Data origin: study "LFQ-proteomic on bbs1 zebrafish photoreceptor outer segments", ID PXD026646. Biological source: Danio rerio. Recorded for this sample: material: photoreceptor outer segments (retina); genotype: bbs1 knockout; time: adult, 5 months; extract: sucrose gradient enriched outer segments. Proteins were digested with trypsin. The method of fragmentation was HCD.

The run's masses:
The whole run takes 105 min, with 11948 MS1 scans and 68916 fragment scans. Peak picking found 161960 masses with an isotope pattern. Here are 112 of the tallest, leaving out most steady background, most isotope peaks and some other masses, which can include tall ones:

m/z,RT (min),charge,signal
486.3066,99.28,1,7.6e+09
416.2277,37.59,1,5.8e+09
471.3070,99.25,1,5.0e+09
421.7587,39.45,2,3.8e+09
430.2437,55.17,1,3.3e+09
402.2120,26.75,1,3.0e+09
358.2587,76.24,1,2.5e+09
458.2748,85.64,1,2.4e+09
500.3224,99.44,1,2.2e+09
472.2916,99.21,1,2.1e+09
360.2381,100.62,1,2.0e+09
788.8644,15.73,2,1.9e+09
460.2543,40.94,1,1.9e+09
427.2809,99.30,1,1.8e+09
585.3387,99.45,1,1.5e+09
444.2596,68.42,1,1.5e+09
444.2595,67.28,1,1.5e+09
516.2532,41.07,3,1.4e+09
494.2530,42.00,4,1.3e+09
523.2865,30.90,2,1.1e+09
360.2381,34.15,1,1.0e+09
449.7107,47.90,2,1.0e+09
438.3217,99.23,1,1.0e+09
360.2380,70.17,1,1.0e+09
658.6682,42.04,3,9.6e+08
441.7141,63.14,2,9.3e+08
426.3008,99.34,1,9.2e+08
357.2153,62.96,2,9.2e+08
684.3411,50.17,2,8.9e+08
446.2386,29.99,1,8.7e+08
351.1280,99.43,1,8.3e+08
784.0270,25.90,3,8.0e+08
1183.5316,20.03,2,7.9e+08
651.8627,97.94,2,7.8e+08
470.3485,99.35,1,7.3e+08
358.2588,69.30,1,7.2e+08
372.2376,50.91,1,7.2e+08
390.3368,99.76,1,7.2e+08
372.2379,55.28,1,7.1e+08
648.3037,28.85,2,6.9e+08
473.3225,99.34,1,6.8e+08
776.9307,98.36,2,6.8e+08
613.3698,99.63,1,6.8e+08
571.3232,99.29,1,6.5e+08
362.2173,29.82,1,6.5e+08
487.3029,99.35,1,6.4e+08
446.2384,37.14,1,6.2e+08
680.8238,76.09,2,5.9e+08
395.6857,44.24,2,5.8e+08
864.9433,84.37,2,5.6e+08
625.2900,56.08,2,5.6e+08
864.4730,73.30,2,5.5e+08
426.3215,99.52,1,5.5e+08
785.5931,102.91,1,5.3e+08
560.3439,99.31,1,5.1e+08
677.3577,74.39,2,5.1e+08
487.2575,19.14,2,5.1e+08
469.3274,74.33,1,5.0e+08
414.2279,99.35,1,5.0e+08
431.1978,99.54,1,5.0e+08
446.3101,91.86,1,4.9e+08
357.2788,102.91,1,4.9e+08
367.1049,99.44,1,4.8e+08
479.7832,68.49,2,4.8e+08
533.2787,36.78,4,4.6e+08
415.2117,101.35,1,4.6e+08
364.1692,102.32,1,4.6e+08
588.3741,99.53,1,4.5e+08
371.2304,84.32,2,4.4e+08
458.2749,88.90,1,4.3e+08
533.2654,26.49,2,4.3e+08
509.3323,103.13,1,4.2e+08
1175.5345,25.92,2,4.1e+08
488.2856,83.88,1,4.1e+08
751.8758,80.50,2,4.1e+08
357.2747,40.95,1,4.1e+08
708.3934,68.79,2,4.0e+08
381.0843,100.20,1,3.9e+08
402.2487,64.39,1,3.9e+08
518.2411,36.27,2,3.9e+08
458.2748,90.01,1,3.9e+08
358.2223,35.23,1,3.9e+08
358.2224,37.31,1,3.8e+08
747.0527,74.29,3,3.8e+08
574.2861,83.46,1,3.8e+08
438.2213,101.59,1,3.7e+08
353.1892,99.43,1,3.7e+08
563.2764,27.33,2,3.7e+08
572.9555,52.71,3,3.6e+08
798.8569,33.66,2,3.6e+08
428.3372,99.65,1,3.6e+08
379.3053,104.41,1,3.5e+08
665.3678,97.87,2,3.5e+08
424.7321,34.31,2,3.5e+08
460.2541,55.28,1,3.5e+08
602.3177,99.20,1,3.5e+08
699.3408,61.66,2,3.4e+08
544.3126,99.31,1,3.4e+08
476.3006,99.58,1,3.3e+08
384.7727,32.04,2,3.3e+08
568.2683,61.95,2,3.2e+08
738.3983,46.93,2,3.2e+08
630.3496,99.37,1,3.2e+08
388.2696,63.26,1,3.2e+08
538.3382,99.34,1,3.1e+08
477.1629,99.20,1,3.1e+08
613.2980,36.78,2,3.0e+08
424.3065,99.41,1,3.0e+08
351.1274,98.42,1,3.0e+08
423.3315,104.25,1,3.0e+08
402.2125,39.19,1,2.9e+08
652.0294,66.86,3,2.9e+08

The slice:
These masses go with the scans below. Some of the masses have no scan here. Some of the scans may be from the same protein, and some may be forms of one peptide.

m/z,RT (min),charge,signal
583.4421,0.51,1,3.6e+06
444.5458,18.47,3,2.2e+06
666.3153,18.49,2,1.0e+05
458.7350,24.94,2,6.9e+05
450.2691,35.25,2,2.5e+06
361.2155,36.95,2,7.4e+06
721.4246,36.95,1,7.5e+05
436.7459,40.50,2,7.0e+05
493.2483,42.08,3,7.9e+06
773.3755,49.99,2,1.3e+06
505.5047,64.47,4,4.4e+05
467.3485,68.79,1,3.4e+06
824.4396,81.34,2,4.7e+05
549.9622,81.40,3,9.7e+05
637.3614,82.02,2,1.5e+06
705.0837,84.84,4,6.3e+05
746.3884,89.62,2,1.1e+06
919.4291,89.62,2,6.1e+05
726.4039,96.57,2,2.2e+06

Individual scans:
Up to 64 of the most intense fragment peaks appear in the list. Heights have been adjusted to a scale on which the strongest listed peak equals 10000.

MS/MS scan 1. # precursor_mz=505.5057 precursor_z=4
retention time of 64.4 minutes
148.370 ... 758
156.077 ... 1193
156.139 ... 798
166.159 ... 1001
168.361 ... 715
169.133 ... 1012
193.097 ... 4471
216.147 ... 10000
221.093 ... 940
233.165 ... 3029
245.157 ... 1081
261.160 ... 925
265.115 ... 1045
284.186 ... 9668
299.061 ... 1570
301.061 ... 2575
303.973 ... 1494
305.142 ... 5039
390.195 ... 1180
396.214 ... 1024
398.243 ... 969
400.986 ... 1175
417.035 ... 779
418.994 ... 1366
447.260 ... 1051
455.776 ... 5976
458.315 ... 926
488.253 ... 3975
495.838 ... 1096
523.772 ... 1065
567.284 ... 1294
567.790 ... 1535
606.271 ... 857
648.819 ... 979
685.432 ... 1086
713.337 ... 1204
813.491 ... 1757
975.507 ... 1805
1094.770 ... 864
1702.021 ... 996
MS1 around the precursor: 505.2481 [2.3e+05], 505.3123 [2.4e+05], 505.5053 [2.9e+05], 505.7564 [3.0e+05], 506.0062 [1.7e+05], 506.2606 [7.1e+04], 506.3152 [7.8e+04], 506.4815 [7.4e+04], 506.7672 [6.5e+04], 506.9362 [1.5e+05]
Assignment: GYIFLEYSAPSHAHEAVK
Est. probability: 90%
From: Eukaryotic translation initiation factor 3 subunit B (eif3ba, X1WET9)
Peaks accounted for:
- 193.097: a2
- 488.253: y9++
- 975.507: y9
- 567.790: y11++ M+1
- 567.284: y11++
- 713.337: y13++
- 523.772: y10++
- 396.214: y7++
- 648.819: y12++
- 221.093: b2

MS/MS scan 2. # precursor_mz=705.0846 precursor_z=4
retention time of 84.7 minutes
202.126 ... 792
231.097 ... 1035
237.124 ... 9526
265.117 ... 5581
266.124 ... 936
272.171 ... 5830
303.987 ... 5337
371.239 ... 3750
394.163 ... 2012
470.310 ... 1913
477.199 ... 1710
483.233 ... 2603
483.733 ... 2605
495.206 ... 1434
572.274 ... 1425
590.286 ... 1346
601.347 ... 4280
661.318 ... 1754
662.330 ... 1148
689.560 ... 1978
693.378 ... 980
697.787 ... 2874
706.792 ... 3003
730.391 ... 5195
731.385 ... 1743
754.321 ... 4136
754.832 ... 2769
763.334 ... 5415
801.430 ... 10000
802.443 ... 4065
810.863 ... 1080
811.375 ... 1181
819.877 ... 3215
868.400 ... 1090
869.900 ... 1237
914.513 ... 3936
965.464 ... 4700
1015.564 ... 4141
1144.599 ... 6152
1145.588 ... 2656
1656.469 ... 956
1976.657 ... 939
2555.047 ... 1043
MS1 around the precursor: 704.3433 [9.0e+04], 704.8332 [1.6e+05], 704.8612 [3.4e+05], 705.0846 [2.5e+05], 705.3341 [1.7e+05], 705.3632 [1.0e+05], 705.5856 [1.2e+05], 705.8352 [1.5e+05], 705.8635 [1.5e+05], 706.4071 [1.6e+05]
Assignment: C(+57.02)KDDEYSHLYTLIVNPDNTYEVK picked at isotope +1
Est. probability: 60%
Alternatives: another sequence or form (40%)
From: Calreticulin (calr, F1Q8W8), if the peptide is right
Peaks accounted for:
- 763.334: b12++
- 965.464: y8
- 754.321: b12-H2O++
- 819.877: b13++
- 706.792: b11++
- 697.787: b11-H2O++
- 483.733: y8++ M+1
- 483.233: y8++
- 394.163: int(TYE)
- 868.400: y7
- 810.863: b13-H2O++

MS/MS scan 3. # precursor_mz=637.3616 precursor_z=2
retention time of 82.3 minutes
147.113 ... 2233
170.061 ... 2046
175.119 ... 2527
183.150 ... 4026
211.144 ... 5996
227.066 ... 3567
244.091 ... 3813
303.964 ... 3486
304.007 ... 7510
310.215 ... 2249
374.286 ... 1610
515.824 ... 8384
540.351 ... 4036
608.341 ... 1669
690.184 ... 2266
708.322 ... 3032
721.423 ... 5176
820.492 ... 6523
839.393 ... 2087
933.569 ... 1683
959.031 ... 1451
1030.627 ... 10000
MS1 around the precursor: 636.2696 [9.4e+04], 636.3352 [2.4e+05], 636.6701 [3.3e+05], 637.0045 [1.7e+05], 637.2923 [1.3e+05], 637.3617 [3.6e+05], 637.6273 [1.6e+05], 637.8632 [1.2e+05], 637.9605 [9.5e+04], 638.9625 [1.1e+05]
Assignment: DQPLVIQFSVK
Est. probability: 99%
From: Calreticulin (calr, F1Q8W8)
Peaks accounted for:
- 1030.627: y9
- 515.824: y9++
- 820.492: y7
- 211.144: int(PL)
- 721.423: y6
- 183.150: int(PL-CO)
- 244.091: b2
- 227.066: b2-NH3
- 147.113: y1
- 933.569: y8
- 608.341: y5

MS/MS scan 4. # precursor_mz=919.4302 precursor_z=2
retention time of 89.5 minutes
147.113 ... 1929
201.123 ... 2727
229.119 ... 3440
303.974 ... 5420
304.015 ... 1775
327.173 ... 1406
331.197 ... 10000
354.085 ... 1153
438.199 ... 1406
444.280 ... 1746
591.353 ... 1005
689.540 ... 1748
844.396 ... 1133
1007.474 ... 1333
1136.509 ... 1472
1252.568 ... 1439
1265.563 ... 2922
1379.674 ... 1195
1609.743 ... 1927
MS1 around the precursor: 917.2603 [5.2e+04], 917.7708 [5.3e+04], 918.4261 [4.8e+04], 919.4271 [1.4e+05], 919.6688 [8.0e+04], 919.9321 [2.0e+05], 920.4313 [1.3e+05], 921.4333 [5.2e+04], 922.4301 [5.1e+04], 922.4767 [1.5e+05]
Assignment: VESGSLEEDWDFLPSK
Est. probability: 99%
From: Calreticulin (calr, F1Q8W8)
Peaks accounted for:
- 331.197: y3
- 229.119: b2
- 1265.563: y10
- 201.123: a2
- 147.113: y1
- 1609.743: y14
- 444.280: y4
- 1136.509: y9
- 1007.474: y8
- 591.353: y5

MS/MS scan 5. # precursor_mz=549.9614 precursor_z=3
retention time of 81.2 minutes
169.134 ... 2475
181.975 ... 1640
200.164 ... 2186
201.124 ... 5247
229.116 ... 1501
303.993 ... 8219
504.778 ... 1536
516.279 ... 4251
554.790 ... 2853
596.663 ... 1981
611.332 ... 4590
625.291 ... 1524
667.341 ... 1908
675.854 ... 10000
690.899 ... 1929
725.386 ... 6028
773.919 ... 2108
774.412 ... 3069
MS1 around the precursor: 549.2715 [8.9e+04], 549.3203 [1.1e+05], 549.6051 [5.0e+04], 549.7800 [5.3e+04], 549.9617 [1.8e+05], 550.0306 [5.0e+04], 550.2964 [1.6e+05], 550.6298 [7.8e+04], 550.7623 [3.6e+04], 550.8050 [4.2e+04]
Assignment: TPVEITALEESFRR
Est. probability: 90%
From: Tubulin polymerization-promoting protein isoform X1 (tppp, A0AC58HI32)
Peaks accounted for:
- 675.854: y11++
- 725.386: y12++
- 201.124: int(VE-CO)
- 611.332: y10++
- 516.279: y13+++
- 554.790: y9++
- 773.919: y13++
- 667.341: y11-NH3++
- 229.116: int(VE)

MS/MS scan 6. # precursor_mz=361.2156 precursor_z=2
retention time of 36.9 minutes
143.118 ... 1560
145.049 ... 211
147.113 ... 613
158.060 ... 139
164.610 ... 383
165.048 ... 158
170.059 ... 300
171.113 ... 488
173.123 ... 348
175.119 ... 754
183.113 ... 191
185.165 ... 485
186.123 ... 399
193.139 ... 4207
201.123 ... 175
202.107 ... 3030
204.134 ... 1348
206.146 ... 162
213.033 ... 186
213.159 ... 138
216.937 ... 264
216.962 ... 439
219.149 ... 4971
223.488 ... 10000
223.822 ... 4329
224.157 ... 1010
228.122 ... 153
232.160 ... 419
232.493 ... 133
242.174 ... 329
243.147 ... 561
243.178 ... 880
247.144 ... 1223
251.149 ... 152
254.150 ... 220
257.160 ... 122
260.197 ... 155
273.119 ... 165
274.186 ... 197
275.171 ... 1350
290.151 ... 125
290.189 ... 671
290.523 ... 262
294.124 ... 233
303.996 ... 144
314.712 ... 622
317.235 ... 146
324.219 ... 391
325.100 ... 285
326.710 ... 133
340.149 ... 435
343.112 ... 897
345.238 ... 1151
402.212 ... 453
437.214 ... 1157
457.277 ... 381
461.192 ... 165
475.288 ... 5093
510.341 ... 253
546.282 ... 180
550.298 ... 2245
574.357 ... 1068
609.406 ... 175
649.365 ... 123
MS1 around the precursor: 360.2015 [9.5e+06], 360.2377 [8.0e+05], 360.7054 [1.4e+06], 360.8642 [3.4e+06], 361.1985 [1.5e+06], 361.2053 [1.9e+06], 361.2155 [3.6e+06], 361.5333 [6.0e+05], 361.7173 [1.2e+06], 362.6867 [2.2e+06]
Assignment: FVLSAGK
Est. probability: 98%
From: Calreticulin (calr, F1Q8W8)
Peaks accounted for:
- 475.288: y5
- 219.149: a2
- 275.171: y3
- 204.134: y2
- 247.144: b2
- 574.357: y6
- 147.113: y1
- 186.123: y2-H2O
- 457.277: y5-H2O
- 257.160: y3-H2O

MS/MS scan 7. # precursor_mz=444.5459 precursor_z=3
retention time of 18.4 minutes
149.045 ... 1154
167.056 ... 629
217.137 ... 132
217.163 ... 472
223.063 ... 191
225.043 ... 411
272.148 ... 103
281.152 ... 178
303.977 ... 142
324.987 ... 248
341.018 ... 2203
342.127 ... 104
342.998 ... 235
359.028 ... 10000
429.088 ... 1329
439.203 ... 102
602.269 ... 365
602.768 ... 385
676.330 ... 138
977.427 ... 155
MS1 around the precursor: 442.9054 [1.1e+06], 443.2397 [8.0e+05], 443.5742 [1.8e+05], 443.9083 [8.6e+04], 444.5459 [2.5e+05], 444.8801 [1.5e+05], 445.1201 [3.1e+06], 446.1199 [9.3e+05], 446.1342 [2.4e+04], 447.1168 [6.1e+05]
Assignment: KPEDWDEREK
Est. probability: 90%
From: Calreticulin (calr, F1Q8W8)
Peaks accounted for:
- 602.768: y9++ M+1
- 602.269: y9++
- 281.152: y4++
- 977.427: y7
- 676.330: y5
- 272.148: y4-H2O++

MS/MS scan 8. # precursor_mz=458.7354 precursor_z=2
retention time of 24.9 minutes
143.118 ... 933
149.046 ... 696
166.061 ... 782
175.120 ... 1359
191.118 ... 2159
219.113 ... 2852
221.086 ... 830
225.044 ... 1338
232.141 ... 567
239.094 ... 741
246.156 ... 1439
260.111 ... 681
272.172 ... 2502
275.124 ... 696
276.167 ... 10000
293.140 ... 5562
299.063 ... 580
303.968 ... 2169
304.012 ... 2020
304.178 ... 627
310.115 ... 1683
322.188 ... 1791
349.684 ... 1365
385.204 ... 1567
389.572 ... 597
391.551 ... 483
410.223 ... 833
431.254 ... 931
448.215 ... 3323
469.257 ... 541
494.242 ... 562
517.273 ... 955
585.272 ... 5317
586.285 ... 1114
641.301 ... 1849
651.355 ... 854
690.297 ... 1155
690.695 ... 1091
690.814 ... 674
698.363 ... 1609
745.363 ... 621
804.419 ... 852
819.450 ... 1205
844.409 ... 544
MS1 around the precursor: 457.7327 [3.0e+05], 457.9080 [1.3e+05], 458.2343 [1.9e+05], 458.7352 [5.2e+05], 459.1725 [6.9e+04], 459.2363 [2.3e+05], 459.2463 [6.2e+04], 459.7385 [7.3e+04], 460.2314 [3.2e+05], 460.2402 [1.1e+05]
Assignment: FAIHGDTR
Est. probability: 99%
From: Tubulin polymerization-promoting protein isoform X1 (tppp, A0AC58HI32)
Peaks accounted for:
- 276.167: y2
- 293.140: y5++
- 585.272: y5
- 448.215: y4
- 219.113: b2
- 191.118: a2
- 641.301: b6
- 322.188: int(AIH)
- 310.115: int(HGD)
- 698.363: y6
- 385.204: y7++
- 349.684: y6++
- 175.120: y1
- 469.257: b4

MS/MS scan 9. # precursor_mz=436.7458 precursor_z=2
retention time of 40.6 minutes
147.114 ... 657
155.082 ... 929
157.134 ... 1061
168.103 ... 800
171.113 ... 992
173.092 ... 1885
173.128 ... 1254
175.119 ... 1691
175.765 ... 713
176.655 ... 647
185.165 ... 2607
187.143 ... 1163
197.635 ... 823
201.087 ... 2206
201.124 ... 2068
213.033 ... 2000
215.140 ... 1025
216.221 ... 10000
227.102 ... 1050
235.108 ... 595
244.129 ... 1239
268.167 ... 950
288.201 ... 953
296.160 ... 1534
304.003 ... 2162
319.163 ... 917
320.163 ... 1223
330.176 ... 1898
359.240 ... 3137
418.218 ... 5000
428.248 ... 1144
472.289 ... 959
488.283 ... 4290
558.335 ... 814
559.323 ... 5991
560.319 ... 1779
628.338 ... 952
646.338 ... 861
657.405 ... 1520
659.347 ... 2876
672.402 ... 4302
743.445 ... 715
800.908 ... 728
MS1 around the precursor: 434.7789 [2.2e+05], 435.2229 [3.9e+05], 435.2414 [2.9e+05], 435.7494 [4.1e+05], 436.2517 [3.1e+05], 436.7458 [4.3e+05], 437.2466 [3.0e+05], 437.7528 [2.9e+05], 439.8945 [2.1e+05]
Assignment: EALAELAR
Est. probability: 99%
From: Tubulin polymerization-promoting protein isoform X1 (tppp, A0AC58HI32)
Peaks accounted for:
- 559.323: y5
- 672.402: y6
- 488.283: y4
- 359.240: y3
- 201.087: b2
- 173.092: a2
- 175.119: y1
- 296.160: b3-H2O
- 743.445: y7

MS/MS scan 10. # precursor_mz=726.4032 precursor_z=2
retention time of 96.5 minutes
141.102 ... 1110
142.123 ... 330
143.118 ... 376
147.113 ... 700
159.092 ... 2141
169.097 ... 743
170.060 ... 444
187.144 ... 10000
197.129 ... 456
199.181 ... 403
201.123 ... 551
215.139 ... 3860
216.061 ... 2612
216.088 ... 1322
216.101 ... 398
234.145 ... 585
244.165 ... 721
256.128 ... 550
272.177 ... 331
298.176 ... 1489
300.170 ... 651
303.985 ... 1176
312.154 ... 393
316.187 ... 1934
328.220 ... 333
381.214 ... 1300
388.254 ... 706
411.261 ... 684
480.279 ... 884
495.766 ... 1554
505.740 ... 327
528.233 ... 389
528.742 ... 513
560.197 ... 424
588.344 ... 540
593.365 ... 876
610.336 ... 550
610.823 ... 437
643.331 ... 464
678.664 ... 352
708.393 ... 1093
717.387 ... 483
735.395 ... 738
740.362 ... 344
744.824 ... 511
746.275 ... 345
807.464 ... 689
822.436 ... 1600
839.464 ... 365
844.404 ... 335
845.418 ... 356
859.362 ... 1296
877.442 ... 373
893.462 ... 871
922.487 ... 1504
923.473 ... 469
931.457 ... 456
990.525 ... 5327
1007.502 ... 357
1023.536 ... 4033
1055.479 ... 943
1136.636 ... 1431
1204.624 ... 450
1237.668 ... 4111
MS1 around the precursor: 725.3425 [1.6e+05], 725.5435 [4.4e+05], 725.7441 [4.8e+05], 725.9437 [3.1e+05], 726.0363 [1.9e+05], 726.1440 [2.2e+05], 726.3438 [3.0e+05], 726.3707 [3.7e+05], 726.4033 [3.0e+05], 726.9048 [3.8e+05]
Assignment: TITLTDVDIVFSK
Est. probability: 99%
From: Tubulin polymerization-promoting protein isoform X1 (tppp, A0AC58HI32)
Peaks accounted for:
- 187.144: a2
- 1237.668: y11
- 1023.536: y9
- 215.139: b2
- 316.187: b3
- 922.487: y8
- 298.176: b3-H2O
- 381.214: y3
- 708.393: y6
- 480.279: y4
- 593.365: y5
- 147.113: y1
- 807.464: y7
- 411.261: b4-H2O
- 234.145: y2
- 610.336: y11-H2O++
- 197.129: b2-H2O
- 610.823: y11-NH3++

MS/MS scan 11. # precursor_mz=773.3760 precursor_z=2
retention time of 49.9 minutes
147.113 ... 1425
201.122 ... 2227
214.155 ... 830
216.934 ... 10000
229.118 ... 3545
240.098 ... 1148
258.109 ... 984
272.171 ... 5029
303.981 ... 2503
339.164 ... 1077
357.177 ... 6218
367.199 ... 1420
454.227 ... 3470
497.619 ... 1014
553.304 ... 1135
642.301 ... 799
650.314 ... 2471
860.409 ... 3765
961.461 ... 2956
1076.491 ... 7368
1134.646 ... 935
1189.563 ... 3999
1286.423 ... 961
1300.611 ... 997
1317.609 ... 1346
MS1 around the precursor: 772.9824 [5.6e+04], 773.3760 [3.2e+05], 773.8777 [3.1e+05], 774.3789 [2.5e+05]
Assignment: VEQLDTSGYVSGYK
Est. probability: 99%
From: Tubulin polymerization-promoting protein isoform X1 (tppp, A0AC58HI32)
Peaks accounted for:
- 1076.491: y10
- 357.177: b3
- 1189.563: y11
- 860.409: y8
- 229.118: b2
- 454.227: y4
- 961.461: y9
- 650.314: y12-H2O++
- 201.122: a2
- 147.113: y1
- 367.199: y3
- 1317.609: y12
- 240.098: int(EQ-H2O)
- 553.304: y5
- 339.164: b3-H2O
- 1300.611: y12-NH3
- 258.109: int(EQ)

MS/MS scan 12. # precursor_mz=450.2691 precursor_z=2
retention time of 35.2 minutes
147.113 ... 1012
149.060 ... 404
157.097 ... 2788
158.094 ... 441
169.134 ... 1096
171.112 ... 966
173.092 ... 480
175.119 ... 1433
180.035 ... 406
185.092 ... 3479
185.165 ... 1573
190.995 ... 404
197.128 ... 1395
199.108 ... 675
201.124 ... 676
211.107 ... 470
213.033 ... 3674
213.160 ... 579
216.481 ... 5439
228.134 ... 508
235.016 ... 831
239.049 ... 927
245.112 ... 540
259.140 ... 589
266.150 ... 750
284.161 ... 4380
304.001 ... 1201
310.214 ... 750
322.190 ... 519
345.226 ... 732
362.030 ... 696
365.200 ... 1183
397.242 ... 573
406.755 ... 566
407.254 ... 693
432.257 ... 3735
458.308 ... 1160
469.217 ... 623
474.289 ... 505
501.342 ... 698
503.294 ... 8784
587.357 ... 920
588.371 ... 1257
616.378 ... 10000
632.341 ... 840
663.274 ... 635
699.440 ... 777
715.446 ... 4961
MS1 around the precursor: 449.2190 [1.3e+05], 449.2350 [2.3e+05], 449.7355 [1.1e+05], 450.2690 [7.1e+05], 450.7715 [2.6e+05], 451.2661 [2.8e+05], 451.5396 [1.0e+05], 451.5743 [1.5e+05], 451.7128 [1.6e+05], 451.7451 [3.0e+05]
Assignment: SPVIAGVTR
Est. probability: 99%
From: Tubulin polymerization-promoting protein isoform X1 (tppp, A0AC58HI32)
Peaks accounted for:
- 616.378: y6
- 503.294: y5
- 715.446: y7
- 284.161: b3
- 432.257: y4
- 185.092: b2
- 157.097: a2
- 185.165: int(VI-CO)
- 175.119: y1
- 197.128: int(PV)
- 169.134: int(PV-CO)
- 310.214: int(PVI)
- 266.150: b3-H2O
- 201.124: int(VT)
- 259.140: y2-NH3
- 213.160: int(VI)
- 397.242: b4
- 406.755: y8++
- 228.134: int(AGV)
- 158.094: y1-NH3

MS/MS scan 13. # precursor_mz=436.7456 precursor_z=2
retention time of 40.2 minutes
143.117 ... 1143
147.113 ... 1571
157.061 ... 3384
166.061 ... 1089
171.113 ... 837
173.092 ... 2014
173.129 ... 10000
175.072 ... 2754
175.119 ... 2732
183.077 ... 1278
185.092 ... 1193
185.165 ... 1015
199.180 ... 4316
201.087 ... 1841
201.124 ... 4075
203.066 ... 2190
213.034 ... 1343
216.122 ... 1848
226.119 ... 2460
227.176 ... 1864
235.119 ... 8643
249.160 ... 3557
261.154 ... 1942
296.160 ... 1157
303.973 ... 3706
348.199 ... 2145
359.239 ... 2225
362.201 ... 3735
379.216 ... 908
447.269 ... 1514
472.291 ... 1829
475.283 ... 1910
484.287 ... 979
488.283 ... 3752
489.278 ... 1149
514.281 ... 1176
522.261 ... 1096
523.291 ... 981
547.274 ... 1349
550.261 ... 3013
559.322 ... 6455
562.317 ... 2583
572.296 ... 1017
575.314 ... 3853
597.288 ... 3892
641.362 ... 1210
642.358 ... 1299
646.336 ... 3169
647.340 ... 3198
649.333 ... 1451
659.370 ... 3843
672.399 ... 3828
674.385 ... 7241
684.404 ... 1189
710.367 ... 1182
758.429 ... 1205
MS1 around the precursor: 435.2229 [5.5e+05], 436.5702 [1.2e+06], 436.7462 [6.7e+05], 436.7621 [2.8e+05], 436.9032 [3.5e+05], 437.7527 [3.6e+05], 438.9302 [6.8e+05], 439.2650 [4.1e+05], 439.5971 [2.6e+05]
The same precursor as scan 9 and at about the same time. The peaks in common include scan 9's b2, y1, y3, y4, y5 and y6.
Assignment: EALAELAR
Est. probability: 98%
From: Tubulin polymerization-promoting protein isoform X1 (tppp, A0AC58HI32)
Peaks accounted for:
- 559.322: y5
- 672.399: y6
- 488.283: y4
- 175.119: y1
- 359.239: y3
- 173.092: a2
- 201.087: b2
- 183.077: b2-H2O
- 296.160: b3-H2O
Probably mixed in: SDPHIVPSITNK, 3+, precursor 436.57. Ions: y1 147.113, b2 203.066, y2 261.154, y3 362.201, y4 475.283, b5 550.261, y5 562.317, b6 649.333, y6 659.370

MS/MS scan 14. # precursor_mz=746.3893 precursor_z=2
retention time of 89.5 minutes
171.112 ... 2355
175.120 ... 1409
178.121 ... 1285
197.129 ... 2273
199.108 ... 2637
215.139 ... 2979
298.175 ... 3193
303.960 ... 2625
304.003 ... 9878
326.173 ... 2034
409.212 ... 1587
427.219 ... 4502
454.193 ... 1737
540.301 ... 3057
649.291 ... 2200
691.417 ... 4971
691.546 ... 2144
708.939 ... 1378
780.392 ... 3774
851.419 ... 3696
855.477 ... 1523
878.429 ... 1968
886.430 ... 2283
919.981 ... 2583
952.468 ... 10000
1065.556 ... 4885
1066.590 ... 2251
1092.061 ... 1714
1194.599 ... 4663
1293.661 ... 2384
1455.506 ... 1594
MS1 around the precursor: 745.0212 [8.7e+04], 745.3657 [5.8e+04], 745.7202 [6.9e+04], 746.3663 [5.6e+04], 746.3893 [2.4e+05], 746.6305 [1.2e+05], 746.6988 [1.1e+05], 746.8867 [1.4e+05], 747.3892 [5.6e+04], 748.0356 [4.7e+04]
Assignment: TPVEITALEESFR
Est. probability: 99%
From: Tubulin polymerization-promoting protein isoform X1 (tppp, A0AC58HI32)
Peaks accounted for:
- 952.468: y8
- 1065.556: y9
- 1194.599: y10
- 427.219: b4
- 780.392: y6
- 851.419: y7
- 298.175: b3
- 540.301: b5
- 215.139: int(IT)
- 199.108: b2
- 1293.661: y11
- 171.112: a2
- 197.129: int(PV)
- 649.291: y5-H2O
- 326.173: int(PVE)
- 409.212: y3
- 175.120: y1

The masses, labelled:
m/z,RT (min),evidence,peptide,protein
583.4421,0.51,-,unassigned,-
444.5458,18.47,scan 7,KPEDWDEREK,calr
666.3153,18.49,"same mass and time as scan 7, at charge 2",KPEDWDEREK,calr
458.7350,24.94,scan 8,FAIHGDTR,tppp
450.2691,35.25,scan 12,SPVIAGVTR,tppp
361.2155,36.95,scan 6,FVLSAGK,calr
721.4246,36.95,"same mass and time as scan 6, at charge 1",FVLSAGK,calr
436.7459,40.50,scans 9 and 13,EALAELAR,tppp
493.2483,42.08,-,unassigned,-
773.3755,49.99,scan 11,VEQLDTSGYVSGYK,tppp
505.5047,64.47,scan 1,GYIFLEYSAPSHAHEAVK,eif3ba
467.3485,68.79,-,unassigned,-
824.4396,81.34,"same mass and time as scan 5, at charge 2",TPVEITALEESFRR,tppp
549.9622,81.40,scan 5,TPVEITALEESFRR,tppp
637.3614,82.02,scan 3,DQPLVIQFSVK,calr
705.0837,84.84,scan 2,C(+57.02)KDDEYSHLYTLIVNPDNTYEVK picked at isotope +1 (uncertain),"calr, if the peptide is right"
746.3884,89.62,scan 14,TPVEITALEESFR,tppp
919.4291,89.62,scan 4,VESGSLEEDWDFLPSK,calr
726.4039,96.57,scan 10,TITLTDVDIVFSK,tppp

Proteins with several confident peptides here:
- Scans 3, 4, 6 and 7: 4 peptides of Calreticulin (calr, F1Q8W8). These scans cover residues 50-56, 89-99, 192-207 and 216-225 of its 417 residues. Scan 2 may belong here too.
- Scans 5, 8, 9, 10, 11, 12, 13 and 14: 7 peptides of Tubulin polymerization-promoting protein isoform X1 (tppp, A0AC58HI32). These scans cover residues 88-109, 134-146, 162-169, 192-200 and 237-250 of its 267 residues.